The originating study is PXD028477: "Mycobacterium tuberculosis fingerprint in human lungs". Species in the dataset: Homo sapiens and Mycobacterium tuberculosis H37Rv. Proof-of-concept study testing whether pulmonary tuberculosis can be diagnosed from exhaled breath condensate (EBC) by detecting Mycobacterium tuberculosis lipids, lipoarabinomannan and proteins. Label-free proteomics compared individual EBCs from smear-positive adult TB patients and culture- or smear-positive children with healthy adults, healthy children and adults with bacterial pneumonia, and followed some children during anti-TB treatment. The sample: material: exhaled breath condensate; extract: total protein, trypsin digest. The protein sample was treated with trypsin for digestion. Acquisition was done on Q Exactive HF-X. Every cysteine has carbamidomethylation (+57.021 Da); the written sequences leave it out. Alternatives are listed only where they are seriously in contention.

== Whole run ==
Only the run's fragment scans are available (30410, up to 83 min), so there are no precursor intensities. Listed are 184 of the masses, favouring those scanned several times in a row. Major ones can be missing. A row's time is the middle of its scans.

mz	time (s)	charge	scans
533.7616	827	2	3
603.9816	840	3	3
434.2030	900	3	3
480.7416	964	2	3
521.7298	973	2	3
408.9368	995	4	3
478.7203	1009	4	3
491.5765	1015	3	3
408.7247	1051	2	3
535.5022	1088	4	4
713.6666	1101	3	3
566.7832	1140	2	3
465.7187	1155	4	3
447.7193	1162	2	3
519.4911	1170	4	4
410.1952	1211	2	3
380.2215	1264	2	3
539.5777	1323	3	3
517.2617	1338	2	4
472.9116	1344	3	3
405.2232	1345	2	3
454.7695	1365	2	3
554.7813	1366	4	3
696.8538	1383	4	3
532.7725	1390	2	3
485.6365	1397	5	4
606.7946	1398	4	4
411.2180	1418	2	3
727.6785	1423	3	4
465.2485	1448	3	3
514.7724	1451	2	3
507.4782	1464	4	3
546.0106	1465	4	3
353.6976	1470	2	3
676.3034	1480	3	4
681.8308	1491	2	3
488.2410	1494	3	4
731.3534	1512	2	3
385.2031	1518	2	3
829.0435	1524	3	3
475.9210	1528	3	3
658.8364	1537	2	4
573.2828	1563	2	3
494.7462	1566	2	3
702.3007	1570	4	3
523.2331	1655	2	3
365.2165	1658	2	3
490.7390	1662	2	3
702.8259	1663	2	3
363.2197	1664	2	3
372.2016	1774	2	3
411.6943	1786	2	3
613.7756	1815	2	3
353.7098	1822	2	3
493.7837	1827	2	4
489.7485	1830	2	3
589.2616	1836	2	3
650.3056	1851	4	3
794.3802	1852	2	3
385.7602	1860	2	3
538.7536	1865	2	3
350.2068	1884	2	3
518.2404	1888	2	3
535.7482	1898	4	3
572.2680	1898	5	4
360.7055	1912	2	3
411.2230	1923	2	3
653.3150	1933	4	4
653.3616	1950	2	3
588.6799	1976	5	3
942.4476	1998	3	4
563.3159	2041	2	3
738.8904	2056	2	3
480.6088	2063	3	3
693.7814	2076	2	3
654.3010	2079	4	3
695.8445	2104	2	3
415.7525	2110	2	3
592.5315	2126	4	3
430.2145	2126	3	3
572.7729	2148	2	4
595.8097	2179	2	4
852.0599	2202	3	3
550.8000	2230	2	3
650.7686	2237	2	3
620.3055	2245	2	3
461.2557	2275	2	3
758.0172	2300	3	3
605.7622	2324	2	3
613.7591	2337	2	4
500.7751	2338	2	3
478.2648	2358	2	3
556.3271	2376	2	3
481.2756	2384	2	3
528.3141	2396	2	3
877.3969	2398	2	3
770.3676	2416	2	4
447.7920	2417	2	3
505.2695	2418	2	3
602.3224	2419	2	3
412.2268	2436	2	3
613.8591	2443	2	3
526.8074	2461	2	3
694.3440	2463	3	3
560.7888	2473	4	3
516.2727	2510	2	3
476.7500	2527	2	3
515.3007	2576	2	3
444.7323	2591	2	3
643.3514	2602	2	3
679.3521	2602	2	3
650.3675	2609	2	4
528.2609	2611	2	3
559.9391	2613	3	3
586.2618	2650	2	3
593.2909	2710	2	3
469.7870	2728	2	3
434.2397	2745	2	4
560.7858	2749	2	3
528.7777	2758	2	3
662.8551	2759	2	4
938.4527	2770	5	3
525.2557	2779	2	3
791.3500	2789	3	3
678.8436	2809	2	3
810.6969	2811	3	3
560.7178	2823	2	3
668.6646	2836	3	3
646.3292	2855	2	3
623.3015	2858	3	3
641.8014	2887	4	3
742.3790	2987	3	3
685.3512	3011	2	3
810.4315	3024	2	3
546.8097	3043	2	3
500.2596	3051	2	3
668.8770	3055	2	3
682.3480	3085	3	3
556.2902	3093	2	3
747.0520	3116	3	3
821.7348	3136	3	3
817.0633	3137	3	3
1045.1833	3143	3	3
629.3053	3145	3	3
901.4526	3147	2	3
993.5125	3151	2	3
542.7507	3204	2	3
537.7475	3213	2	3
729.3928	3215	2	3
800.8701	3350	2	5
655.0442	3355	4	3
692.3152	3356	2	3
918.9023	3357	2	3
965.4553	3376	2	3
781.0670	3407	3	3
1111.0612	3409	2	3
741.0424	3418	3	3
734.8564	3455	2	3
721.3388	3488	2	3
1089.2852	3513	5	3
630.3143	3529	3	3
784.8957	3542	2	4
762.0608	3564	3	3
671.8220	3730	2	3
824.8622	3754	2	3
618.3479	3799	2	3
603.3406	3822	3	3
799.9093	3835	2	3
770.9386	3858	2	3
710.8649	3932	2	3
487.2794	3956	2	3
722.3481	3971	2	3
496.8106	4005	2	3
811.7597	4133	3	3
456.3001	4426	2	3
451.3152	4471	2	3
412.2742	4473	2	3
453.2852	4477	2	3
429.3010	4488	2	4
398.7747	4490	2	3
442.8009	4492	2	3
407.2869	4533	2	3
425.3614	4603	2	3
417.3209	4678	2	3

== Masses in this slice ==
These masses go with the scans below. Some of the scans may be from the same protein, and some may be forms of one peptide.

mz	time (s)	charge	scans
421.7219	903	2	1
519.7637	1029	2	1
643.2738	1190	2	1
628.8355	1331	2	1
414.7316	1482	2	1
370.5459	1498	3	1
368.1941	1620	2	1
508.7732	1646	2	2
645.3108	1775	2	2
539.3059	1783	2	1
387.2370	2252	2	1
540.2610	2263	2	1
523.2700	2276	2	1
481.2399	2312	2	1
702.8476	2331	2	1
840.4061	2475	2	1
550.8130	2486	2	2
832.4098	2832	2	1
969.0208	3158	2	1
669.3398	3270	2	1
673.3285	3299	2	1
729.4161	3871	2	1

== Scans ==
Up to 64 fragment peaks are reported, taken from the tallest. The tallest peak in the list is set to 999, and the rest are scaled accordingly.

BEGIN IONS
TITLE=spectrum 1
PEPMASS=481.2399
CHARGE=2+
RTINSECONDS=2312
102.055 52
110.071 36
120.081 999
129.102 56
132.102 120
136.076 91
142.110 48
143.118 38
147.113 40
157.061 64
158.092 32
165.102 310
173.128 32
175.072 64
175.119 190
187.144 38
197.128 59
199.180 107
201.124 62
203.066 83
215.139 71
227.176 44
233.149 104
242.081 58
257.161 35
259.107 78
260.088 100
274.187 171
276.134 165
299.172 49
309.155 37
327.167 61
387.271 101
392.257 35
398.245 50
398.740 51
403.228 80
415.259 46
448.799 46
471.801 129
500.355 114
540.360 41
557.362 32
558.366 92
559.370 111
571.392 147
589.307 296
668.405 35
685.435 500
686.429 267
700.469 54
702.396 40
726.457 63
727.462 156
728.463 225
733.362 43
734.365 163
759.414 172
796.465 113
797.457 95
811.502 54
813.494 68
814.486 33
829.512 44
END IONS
ID: SDGLWEVR
Confidence in the match: secure, 99%
Source protein: Cholesterol oxidase (choD, P9WMV9)
Interpreted peaks:
- y1, 175.119
- y2, 274.187
- y3, 403.228
- y4, 589.307
- y5, 702.396
- y6, 759.414
- b2, 203.066
- b3, 260.088
- y1-NH3, 158.092
- y2-NH3, 257.161
- b3-H2O, 242.081
- a2, 175.072
- immonium E, 102.055
Probably mixed in: FQNALLVR/2 at m/z 480.78, with b2 276.134, y3 387.271, y4 500.355, y5 571.392, y6 685.435, y7 813.494

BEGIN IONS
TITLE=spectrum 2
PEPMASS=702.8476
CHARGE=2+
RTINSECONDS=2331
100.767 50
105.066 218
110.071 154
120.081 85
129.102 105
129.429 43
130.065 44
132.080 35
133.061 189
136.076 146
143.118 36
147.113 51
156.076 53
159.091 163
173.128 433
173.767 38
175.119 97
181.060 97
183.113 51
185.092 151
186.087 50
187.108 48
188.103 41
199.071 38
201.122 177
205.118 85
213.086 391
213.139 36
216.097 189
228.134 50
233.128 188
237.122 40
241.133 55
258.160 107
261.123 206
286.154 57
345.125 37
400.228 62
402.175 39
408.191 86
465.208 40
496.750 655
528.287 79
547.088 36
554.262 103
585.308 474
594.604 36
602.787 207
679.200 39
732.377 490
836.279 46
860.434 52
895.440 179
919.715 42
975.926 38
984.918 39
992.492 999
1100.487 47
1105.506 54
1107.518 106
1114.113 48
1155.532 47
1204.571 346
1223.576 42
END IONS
ID: TVPDPYFGGAGPAR
Confidence in the match: secure, 99%
Source protein: Cholesterol oxidase (choD, P9WMV9)
Interpreted peaks:
- y1, 175.119
- y4, 400.228
- y6, 528.287
- y7, 585.308
- y8, 732.377
- y9, 895.440
- y10, 992.492
- y10^2+, 496.750
- y11, 1107.518
- y11^2+, 554.262
- y12, 1204.571
- y12^2+, 602.787
- b2, 201.122
- b2-H2O, 183.113
- a2, 173.128
- int PD-CO, 185.092
- int GGA, 186.087
- int PD, 213.086
- int PY-CO, 233.128
- int PY, 261.123
- int PYF, 408.191
- int PYFG, 465.208
- immonium F, 120.081
- immonium Y, 136.076

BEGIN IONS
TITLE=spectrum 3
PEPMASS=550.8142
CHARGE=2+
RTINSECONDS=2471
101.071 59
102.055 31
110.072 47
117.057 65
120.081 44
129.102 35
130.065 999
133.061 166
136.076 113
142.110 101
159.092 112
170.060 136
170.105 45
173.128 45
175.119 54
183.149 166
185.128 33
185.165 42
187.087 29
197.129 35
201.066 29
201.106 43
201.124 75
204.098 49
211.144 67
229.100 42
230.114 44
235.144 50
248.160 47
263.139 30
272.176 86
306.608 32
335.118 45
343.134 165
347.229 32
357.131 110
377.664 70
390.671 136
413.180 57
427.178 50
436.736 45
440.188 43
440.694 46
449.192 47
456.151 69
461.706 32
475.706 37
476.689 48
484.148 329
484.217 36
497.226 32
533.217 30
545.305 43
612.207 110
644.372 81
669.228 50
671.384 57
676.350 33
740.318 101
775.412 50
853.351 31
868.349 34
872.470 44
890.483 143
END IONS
ID: PLTIDDVVTK
Confidence in the match: uncertain, 55%
Source protein: Probable conserved transmembrane protein (Rv1072, O53420), if the peptide is right
Interpreted peaks:
- y2, 248.160
- y3, 347.229
- y6, 676.350
- y8, 890.483
- b2, 211.144
- y1-H2O, 129.102
- y8-H2O, 872.470
- y8-H2O^2+, 436.736
- a2, 183.149

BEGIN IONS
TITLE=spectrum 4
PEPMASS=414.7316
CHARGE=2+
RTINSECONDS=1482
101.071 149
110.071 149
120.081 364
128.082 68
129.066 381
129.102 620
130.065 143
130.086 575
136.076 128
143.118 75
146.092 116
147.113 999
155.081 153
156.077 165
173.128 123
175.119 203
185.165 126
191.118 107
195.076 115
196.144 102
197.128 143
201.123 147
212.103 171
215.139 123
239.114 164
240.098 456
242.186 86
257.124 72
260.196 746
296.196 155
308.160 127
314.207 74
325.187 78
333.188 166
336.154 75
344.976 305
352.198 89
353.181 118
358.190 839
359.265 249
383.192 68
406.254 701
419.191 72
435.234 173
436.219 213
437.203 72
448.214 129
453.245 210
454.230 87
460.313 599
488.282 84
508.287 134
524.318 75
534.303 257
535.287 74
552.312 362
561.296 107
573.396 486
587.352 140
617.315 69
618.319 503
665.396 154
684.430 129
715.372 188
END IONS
ID: IPGIDTGR
Confidence in the match: probable, 90%
Source protein: Conserved protein (Rv2694c, O07196)
Interpreted peaks:
- y1, 175.119
- y3, 333.188
- y4, 448.214
- y5, 561.296
- y6, 618.319
- y7, 715.372
- y7^2+, 358.190

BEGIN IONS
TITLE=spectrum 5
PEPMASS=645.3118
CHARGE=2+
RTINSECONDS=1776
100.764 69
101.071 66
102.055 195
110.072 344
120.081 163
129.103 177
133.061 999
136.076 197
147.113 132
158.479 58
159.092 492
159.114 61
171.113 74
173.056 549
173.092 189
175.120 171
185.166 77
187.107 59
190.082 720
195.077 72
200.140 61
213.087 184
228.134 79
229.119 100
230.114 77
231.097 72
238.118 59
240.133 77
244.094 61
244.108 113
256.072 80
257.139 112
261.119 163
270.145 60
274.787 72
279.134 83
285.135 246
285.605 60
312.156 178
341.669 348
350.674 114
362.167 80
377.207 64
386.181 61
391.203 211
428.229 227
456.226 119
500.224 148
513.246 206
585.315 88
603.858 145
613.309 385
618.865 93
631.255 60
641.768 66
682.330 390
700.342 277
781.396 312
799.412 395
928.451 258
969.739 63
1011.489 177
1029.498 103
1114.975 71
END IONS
ID: HFTNISVETAGN
Confidence in the match: secure, 99%
Source protein: Uncharacterized protein Rv0479c (Rv0479c, P9WKV7)
Interpreted peaks:
- y1, 133.061
- y2, 190.082
- y3, 261.119
- y4, 362.167
- b2, 285.135
- b3, 386.181
- b4, 500.224
- b5, 613.309
- b6, 700.342
- b6^2+, 350.674
- b7, 799.412
- b8, 928.451
- b9, 1029.498
- y2-NH3, 173.056
- y3-NH3, 244.094
- b6-H2O, 682.330
- b6-H2O^2+, 341.669
- b7-H2O, 781.396
- b7-H2O^2+, 391.203
- b9-H2O, 1011.489
- a2, 257.139
- a5, 585.315
- int SV-CO, 159.114
- int TA, 173.092
- int SV, 187.107
- int NI-CO, 200.140
- int ET-H2O, 213.087
- int NI, 228.134
- int VE, 229.119
- int TAG, 230.114
- int ET, 231.097
- immonium E, 102.055
- immonium H, 110.072
- immonium F, 120.081

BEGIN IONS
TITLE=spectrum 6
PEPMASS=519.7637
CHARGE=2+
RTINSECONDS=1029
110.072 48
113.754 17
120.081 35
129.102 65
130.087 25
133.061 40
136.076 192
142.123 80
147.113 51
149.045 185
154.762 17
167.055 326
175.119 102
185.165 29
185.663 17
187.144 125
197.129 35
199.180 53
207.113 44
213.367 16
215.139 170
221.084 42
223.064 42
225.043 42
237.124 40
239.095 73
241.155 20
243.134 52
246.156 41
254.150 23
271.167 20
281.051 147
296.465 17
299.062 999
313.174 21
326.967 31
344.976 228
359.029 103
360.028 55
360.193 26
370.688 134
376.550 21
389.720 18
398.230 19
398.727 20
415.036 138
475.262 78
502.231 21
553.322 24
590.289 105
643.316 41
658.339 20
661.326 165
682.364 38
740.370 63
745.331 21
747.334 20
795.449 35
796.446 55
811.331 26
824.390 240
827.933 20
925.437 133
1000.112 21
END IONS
ID: ITYADTQAR
Confidence in the match: secure, 99%
Source protein: Nitrate reductase alpha subunit (narG, P9WJQ3)
Interpreted peaks:
- y1, 175.119
- y2, 246.156
- y4, 475.262
- y5, 590.289
- y6, 661.326
- y7, 824.390
- y8, 925.437
- b2, 215.139
- y6-H2O, 643.316
- b2-H2O, 197.129
- b3-H2O, 360.193
- a2, 187.144
- immonium Y, 136.076

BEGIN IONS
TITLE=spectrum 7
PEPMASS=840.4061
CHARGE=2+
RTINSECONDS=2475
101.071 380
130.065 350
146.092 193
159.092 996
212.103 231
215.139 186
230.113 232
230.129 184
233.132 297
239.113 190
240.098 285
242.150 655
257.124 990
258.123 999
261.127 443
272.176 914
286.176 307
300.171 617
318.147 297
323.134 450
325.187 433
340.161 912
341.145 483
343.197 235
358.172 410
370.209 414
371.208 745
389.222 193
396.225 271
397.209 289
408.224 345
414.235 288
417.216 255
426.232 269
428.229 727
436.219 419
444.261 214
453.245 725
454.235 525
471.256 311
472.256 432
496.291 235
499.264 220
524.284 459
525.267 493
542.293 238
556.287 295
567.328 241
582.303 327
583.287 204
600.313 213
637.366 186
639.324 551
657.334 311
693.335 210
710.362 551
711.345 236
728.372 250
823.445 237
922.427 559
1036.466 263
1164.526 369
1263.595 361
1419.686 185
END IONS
ID: M(ox)LGVVQNPTFTDADR
Confidence in the match: probable, 90%
Source protein: Cholesterol oxidase (choD, P9WMV9)
Interpreted peaks:
- y8, 922.427
- y9, 1036.466
- y10, 1164.526
- y11, 1263.595
- y13, 1419.686
- b2, 261.127
- b3, 318.147
- b4, 417.216
- a2, 233.132
- a4, 389.222
- immonium Q, 101.071

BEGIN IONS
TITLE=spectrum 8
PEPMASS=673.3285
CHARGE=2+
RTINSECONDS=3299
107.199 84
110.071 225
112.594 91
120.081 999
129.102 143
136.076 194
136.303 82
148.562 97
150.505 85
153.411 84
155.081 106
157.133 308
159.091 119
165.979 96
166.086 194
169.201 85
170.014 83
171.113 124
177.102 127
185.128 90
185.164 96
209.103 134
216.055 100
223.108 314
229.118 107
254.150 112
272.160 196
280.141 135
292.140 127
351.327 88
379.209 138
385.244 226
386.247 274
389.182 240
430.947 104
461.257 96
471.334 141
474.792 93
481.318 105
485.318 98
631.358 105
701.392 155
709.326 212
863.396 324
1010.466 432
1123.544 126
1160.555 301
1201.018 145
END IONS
ID: AHAVENSPGFLGF
Confidence in the match: secure, 99%
Source protein: Heme oxygenase (mycobilin-producing) (mhuD, P9WKH3)
Interpreted peaks:
- y1, 166.086
- y2, 223.108
- b2, 209.103
- b3, 280.141
- b4, 379.209
- b7, 709.326
- b9, 863.396
- b10, 1010.466
- b11, 1123.544
- int SPGF, 389.182
- immonium H, 110.071
- immonium F, 120.081

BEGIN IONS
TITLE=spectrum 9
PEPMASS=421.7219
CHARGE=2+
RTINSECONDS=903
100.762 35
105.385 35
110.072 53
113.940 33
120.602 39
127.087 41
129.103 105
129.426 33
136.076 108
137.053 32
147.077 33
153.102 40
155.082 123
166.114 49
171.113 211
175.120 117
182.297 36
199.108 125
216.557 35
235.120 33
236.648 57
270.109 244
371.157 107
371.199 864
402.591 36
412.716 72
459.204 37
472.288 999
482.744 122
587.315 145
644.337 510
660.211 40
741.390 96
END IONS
ID: TPGDPVTR
Confidence in the match: secure, 99%
Source protein: Alpha-1,4-glucan:maltose-1-phosphate maltosyltransferase (glgE, P9WQ17)
Interpreted peaks:
- y1, 175.120
- y4, 472.288
- y4^2+, 236.648
- y5, 587.315
- y6, 644.337
- y7, 741.390
- y7^2+, 371.199
- b2, 199.108
- b4, 371.157
- a2, 171.113
- precursor-H2O^2+, 412.716
- int PG-CO, 127.087
- int PG, 155.082
- int PGD, 270.109

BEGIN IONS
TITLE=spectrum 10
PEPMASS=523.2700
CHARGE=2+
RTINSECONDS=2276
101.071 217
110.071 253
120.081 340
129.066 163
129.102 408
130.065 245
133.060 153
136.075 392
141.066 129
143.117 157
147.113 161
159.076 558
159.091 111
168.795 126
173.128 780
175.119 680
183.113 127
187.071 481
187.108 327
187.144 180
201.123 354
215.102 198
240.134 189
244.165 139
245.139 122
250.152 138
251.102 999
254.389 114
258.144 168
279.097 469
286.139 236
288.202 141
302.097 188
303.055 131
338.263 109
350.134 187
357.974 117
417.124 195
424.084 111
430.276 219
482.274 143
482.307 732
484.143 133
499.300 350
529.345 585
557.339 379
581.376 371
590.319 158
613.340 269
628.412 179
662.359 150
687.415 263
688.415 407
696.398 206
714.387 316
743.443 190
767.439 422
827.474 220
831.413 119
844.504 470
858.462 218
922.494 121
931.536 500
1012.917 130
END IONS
ID: DYADVPPLR
Confidence in the match: secure, 99%
Source protein: Uncharacterized protein Rv2569c (Rv2569c, P9WL93)
Interpreted peaks:
- y1, 175.119
- y2, 288.202
- y4, 482.307
- y5, 581.376
- y6, 696.398
- y7, 767.439
- b2, 279.097
- b3, 350.134
- a2, 251.102
- int ADV, 286.139
- immonium Y, 136.075

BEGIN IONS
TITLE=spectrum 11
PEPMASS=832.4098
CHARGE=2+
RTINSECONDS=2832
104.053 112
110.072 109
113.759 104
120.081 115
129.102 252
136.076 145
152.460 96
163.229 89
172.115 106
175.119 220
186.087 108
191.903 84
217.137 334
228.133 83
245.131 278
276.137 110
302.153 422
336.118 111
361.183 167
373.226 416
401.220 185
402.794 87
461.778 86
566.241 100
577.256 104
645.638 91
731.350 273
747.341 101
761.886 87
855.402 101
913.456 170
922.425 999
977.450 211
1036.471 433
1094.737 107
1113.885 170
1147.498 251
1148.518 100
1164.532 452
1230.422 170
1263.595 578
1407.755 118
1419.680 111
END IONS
Relative to scan 7, the neutral mass is about 15.99 Da lighter. The peaks in common include scan 7's y8, y9, y10, y11 and y13. Moved by the same mass: scan 7's b2 to 245.131, b3 to 302.153, b4 to 401.220.
ID: MLGVVQNPTFTDADR
Confidence in the match: secure, 99%
Source protein: Cholesterol oxidase (choD, P9WMV9)
Interpreted peaks:
- y1, 175.119
- y3, 361.183
- y5, 577.256
- y8, 922.425
- y9, 1036.471
- y10, 1164.532
- y11, 1263.595
- y13, 1419.680
- b2, 245.131
- b3, 302.153
- b4, 401.220
- y10-NH3, 1147.498
- a2, 217.137
- a4, 373.226
- int VQ, 228.133
- immonium M, 104.053
- immonium F, 120.081

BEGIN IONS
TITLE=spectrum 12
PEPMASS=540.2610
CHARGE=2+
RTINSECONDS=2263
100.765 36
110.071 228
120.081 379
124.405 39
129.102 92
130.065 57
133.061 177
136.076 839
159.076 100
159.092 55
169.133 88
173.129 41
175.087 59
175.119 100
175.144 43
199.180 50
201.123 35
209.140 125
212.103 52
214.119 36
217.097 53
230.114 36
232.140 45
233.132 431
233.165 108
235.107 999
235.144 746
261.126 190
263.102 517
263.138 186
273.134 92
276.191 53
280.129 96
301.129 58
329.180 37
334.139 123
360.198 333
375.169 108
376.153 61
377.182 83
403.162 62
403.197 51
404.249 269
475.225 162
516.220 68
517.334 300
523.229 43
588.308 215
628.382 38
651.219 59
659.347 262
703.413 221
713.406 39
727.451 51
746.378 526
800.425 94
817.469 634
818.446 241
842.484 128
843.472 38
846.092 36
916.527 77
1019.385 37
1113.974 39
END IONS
ID: DFASALDQGR
Confidence in the match: secure, 99%
Source protein: Alpha-1,4-glucan:maltose-1-phosphate maltosyltransferase (glgE, P9WQ17)
Interpreted peaks:
- y1, 175.119
- y2, 232.140
- y3, 360.198
- y4, 475.225
- y5, 588.308
- y6, 659.347
- y7, 746.378
- b2, 263.102
- b3, 334.139
- b4-H2O, 403.162
- a2, 235.107
- int ASA-H2O, 212.103
- int ASA, 230.114
- int FASA, 377.182
- immonium F, 120.081

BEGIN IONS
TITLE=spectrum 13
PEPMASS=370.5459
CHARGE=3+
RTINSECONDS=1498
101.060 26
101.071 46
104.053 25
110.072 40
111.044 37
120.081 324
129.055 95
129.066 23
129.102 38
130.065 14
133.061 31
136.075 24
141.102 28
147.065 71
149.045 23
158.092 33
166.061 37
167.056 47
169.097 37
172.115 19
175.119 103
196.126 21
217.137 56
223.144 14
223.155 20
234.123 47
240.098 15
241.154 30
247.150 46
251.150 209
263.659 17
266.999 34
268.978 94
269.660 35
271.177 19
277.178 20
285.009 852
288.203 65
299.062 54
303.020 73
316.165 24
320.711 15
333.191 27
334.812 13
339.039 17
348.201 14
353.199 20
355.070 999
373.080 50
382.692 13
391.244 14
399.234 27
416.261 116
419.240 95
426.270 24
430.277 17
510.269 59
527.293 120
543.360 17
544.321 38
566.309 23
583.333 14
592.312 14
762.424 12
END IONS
ID: LHPAFQQLR
Confidence in the match: secure, 99%
Source protein: Alpha-1,4-glucan:maltose-1-phosphate maltosyltransferase (glgE, P9WQ17)
Interpreted peaks:
- y1, 175.119
- y2, 288.203
- y3, 416.261
- y4, 544.321
- y6, 762.424
- b2, 251.150
- b3, 348.201
- b4, 419.240
- b5, 566.309
- y1-NH3, 158.092
- y2-NH3, 271.177
- y3-NH3, 399.234
- y4-NH3, 527.293
- a2, 223.155
- a4, 391.244
- int PAF, 316.165
- immonium Q, 101.071
- immonium H, 110.072
- immonium F, 120.081

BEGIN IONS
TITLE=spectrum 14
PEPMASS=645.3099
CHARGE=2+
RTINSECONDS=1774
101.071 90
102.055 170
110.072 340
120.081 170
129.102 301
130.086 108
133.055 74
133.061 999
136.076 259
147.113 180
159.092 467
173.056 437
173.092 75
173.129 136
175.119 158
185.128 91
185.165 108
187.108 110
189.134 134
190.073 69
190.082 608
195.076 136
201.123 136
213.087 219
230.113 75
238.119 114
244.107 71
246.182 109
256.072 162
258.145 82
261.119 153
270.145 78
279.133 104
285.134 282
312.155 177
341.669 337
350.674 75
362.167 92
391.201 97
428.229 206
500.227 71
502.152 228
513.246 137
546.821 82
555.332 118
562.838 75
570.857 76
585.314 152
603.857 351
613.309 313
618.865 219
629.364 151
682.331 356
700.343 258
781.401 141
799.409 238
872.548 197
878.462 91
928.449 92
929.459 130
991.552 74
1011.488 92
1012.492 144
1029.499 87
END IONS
Same precursor as scan 5 and at about the same time. Recurring here: that scan's b6^2+, b7, b8, b9, y1, y2, y3 and y4.
ID: HFTNISVETAGN
Confidence in the match: secure, 99%
Source protein: Uncharacterized protein Rv0479c (Rv0479c, P9WKV7)
Interpreted peaks:
- y1, 133.061
- y2, 190.082
- y3, 261.119
- y4, 362.167
- b2, 285.134
- b4, 500.227
- b5, 613.309
- b6, 700.343
- b6^2+, 350.674
- b7, 799.409
- b8, 928.449
- b9, 1029.499
- y2-NH3, 173.056
- b6-H2O, 682.331
- b6-H2O^2+, 341.669
- b7-H2O, 781.401
- b7-H2O^2+, 391.201
- b9-H2O, 1011.488
- a5, 585.314
- int TA, 173.092
- int IS-CO, 173.129
- int SV, 187.108
- int IS, 201.123
- int TAG, 230.113
- immonium E, 102.055
- immonium H, 110.072
- immonium F, 120.081

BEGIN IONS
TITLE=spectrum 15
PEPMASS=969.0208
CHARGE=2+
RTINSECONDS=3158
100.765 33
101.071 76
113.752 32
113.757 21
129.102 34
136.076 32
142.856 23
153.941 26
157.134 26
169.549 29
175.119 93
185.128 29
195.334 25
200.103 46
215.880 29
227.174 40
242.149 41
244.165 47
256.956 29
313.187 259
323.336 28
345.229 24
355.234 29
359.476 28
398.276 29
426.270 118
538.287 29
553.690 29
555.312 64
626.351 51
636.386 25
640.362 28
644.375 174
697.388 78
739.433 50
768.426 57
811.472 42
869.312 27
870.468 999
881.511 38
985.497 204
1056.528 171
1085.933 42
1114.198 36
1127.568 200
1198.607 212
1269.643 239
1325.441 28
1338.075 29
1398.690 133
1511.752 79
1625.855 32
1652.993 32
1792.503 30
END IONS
ID: IAQLLEAAAADPEPSTAIR
Confidence in the match: secure, 99%
Source protein: Uncharacterized oxidoreductase Rv3410c (guaB3, P9WKI5)
Interpreted peaks:
- y1, 175.119
- y6, 644.375
- y8, 870.468
- y9, 985.497
- y10, 1056.528
- y11, 1127.568
- y12, 1198.607
- y13, 1269.643
- y14, 1398.690
- y15, 1511.752
- b2, 185.128
- b3, 313.187
- b4, 426.270
- b7, 739.433
- b9, 881.511
- a2, 157.134
- a4, 398.276
- int AQ, 200.103
- int LL, 227.174
- int QL, 242.149
- int QLL, 355.234
- immonium Q, 101.071

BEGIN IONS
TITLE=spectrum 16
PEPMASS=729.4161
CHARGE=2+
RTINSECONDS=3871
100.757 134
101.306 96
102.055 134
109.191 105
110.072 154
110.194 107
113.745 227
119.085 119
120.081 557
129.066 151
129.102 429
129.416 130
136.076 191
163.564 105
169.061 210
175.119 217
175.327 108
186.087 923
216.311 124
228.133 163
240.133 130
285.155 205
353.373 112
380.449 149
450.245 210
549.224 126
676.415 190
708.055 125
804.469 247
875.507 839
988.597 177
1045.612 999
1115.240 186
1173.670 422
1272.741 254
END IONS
ID: GQVQGIAQLLFQR
Confidence in the match: secure, 99%
Source protein: Uncharacterized protein Rv2203 (Rv2203, P9WLI7)
Interpreted peaks:
- y1, 175.119
- y3, 450.245
- y5, 676.415
- y6, 804.469
- y7, 875.507
- y8, 988.597
- y9, 1045.612
- y10, 1173.670
- y11, 1272.741
- b2, 186.087
- b3, 285.155
- b2-NH3, 169.061
- int QV, 228.133
- immonium F, 120.081

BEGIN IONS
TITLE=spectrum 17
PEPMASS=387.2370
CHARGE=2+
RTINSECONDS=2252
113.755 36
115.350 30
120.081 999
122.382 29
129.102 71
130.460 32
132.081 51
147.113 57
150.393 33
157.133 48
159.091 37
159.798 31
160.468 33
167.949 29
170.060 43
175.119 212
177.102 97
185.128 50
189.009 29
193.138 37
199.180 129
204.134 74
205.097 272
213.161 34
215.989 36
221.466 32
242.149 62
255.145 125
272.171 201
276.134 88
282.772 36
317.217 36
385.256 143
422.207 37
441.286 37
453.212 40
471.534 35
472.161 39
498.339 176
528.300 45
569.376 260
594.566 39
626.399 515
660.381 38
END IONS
ID: FGALIPR
Confidence in the match: secure, 99%
Source protein: Possible dTDP-glucose 4,6-dehydratase (epiB, P72050)
Interpreted peaks:
- y1, 175.119
- y2, 272.171
- y3, 385.256
- y4, 498.339
- y5, 569.376
- y6, 626.399
- b2, 205.097
- b3, 276.134
- y2-NH3, 255.145
- a2, 177.102
- int AL-CO, 157.133
- int AL, 185.128
- int GAL, 242.149
- immonium F, 120.081

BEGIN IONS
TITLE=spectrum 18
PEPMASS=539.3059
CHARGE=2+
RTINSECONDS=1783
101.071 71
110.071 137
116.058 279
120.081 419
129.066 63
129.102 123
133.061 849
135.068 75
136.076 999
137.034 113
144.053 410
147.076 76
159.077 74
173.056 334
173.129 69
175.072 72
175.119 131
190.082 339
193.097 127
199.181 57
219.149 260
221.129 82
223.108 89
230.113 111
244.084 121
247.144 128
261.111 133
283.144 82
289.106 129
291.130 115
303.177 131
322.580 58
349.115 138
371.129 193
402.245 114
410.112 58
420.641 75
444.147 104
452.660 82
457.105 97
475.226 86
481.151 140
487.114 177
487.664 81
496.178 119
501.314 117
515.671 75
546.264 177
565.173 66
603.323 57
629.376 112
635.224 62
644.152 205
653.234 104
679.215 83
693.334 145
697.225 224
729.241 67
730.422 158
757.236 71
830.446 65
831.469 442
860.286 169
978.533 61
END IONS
ID: VFTTQVAGVR
Confidence in the match: secure, 99%
Source protein: Probable 5-oxoprolinase OplA (5-oxo-L-prolinase) (Pyroglutamase) (5-OPASE) (oplA, P95223)
Interpreted peaks:
- y1, 175.119
- y4, 402.245
- y5, 501.314
- y6, 629.376
- y7, 730.422
- y8, 831.469
- y9, 978.533
- b2, 247.144
- a2, 219.149
- immonium Q, 101.071
- immonium F, 120.081

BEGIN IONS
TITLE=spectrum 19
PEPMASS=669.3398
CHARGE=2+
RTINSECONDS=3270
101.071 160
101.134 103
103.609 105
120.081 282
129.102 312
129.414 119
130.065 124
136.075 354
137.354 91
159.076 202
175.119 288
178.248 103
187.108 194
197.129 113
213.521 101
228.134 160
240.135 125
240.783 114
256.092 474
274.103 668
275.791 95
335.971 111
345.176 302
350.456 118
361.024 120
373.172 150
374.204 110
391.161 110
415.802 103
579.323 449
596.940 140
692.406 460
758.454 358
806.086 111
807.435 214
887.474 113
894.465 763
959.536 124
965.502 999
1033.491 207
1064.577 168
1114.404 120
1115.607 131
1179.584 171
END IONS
ID: ASDVASDIGSFIR
Confidence in the match: secure, 99%
Source protein: Uncharacterized HTH-type transcriptional regulator Rv0474 (Rv0474, P9WMH9)
Interpreted peaks:
- y1, 175.119
- y5, 579.323
- y6, 692.406
- y7, 807.435
- y8, 894.465
- y9, 965.502
- y10, 1064.577
- b2, 159.076
- b3, 274.103
- b4, 373.172
- b3-H2O, 256.092
- a4, 345.176
- immonium F, 120.081

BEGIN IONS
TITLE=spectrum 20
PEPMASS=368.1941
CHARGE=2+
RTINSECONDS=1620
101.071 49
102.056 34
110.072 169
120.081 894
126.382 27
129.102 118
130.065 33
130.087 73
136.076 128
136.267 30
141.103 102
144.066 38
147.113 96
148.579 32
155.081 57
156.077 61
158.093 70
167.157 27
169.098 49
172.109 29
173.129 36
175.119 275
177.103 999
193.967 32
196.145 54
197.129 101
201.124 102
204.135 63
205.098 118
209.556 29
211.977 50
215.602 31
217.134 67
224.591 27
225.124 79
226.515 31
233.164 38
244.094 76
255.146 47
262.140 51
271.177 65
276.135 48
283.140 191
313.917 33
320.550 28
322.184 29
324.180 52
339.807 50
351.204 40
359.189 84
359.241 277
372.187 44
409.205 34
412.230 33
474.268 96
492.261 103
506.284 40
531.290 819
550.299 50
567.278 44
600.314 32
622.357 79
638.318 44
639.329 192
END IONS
ID: GFGDALR
Confidence in the match: probable, 90%
Source protein: Probable 5-oxoprolinase OplA (5-oxo-L-prolinase) (Pyroglutamase) (5-OPASE) (oplA, P95223)
Interpreted peaks:
- y1, 175.119
- y3, 359.241
- y4, 474.268
- y5, 531.290
- b2, 205.098
- y1-NH3, 158.093
- y2-NH3, 271.177
- a2, 177.103
- precursor-H2O^2+, 359.189
- int GDA, 244.094
- immonium F, 120.081

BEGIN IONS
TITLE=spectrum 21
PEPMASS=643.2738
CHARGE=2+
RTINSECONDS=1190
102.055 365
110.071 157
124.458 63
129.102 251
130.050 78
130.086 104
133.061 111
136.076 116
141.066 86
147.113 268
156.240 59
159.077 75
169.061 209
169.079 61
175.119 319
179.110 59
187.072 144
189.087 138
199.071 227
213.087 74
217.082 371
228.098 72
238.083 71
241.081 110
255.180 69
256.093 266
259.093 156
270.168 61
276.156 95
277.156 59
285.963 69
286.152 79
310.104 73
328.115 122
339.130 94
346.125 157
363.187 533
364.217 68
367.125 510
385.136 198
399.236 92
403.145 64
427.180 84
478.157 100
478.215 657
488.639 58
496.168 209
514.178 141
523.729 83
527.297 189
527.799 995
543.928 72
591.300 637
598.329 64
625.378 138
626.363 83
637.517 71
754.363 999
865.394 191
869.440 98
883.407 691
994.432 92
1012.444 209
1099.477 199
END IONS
ID: EGSEEYLDSEK
Confidence in the match: secure, 99%
Source protein: Alpha-1,4-glucan:maltose-1-phosphate maltosyltransferase (glgE, P9WQ17)
Interpreted peaks:
- y1, 147.113
- y2, 276.156
- y3, 363.187
- y4, 478.215
- y5, 591.300
- y6, 754.363
- y7, 883.407
- y8, 1012.444
- y9, 1099.477
- b2, 187.072
- b4, 403.145
- y1-H2O, 129.102
- y1-NH3, 130.086
- y7-H2O, 865.394
- y8-H2O, 994.432
- b2-H2O, 169.061
- b3-H2O, 256.093
- b4-H2O, 385.136
- b5-H2O, 514.178
- a1, 102.055
- a2, 159.077
- int SE-CO, 189.087
- int SE-H2O, 199.071
- int SE, 217.082
- int EE-H2O, 241.081
- int EE, 259.093
- int YL, 277.156
- int SEE-H2O, 328.115
- int SEE, 346.125
- immonium Y, 136.076

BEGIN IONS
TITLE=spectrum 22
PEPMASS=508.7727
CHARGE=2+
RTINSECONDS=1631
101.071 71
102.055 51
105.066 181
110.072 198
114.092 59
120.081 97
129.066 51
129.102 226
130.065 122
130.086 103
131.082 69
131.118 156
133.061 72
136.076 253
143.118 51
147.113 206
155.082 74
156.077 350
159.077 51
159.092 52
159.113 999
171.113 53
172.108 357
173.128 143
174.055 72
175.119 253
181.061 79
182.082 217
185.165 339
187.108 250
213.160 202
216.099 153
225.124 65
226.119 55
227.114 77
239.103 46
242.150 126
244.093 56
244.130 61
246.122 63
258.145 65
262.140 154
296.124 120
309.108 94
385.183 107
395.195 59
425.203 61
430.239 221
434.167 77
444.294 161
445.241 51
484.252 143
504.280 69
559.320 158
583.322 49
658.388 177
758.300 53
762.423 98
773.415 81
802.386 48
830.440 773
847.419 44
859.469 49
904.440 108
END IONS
ID: SVGDVDAVVR
Confidence in the match: secure, 99%
Source protein: Probable phosphomannomutase PmmA (PMM) (Phosphomannose mutase) (pmmA, O86374)
Interpreted peaks:
- y1, 175.119
- y4, 444.294
- y5, 559.320
- y6, 658.388
- y7, 773.415
- y8, 830.440
- b2, 187.108
- b3, 244.130
- b3-H2O, 226.119
- a2, 159.113

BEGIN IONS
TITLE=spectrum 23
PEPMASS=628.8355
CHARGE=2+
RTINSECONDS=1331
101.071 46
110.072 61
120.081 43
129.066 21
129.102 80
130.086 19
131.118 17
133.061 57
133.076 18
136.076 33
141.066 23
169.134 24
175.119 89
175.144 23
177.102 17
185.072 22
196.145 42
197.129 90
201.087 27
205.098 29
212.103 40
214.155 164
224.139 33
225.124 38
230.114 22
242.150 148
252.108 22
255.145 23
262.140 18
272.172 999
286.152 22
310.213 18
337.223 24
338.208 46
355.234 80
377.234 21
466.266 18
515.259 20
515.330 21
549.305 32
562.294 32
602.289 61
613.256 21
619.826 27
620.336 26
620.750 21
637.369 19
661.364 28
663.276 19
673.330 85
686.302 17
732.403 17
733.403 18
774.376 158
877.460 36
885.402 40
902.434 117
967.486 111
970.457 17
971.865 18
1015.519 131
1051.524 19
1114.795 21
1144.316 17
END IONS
ID: QLLQTASQDPR
Confidence in the match: secure, 99%
Source protein: Cholesterol oxidase (choD, P9WMV9)
Interpreted peaks:
- y1, 175.119
- y2, 272.172
- y4, 515.259
- y5, 602.289
- y6, 673.330
- y7, 774.376
- y8, 902.434
- y9, 1015.519
- b2, 242.150
- b3, 355.234
- y2-NH3, 255.145
- y8-NH3, 885.402
- b2-H2O, 224.139
- b2-NH3, 225.124
- b3-H2O, 337.223
- b3-NH3, 338.208
- b4-NH3, 466.266
- b6-H2O, 637.369
- b9-H2O, 967.486
- a1, 101.071
- a2, 214.155
- precursor-H2O^2+, 619.826
- int QT-H2O, 212.103
- int QT, 230.114

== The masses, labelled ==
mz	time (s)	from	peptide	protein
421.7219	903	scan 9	TPGDPVTR	glgE
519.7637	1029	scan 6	ITYADTQAR	narG
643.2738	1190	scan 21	EGSEEYLDSEK	glgE
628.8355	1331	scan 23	QLLQTASQDPR	choD
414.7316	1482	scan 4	IPGIDTGR	Conserved protein (O07196)
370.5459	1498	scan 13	LHPAFQQLR	glgE
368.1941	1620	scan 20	GFGDALR	oplA
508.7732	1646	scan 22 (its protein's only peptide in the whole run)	SVGDVDAVVR	pmmA (rests on one peptide)
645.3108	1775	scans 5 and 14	HFTNISVETAGN	Rv0479c
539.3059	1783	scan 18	VFTTQVAGVR	oplA
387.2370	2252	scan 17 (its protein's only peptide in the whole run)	FGALIPR	epiB (rests on one peptide)
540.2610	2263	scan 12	DFASALDQGR	glgE
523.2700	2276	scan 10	DYADVPPLR	Rv2569c
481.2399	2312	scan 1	SDGLWEVR	choD
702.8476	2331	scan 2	TVPDPYFGGAGPAR	choD
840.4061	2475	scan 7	M(ox)LGVVQNPTFTDADR	choD
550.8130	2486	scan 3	PLTIDDVVTK (uncertain)	Probable conserved transmembrane protein (O53420), if the peptide is right
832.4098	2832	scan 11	MLGVVQNPTFTDADR	choD
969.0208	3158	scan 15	IAQLLEAAAADPEPSTAIR	guaB3
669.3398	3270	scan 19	ASDVASDIGSFIR	Rv0474
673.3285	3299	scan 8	AHAVENSPGFLGF	mhuD
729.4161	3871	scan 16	GQVQGIAQLLFQR	Rv2203

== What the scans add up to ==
- Scans 1, 2, 7, 11 and 23: 4 peptides of Cholesterol oxidase (choD, P9WMV9). These scans cover residues 126-140, 175-188, 237-244 and 371-381 of its 578 residues.
- Scans 9, 12, 13 and 21: 4 peptides of Alpha-1,4-glucan:maltose-1-phosphate maltosyltransferase (glgE, P9WQ17). These scans cover residues 185-192, 547-557, 564-573 and 588-596 of its 701 residues.
- Scans 18 and 20: 2 peptides of Probable 5-oxoprolinase OplA (5-oxo-L-prolinase) (Pyroglutamase) (5-OPASE) (oplA, P95223). These scans cover residues 91-97 and 298-307 of its 1209 residues.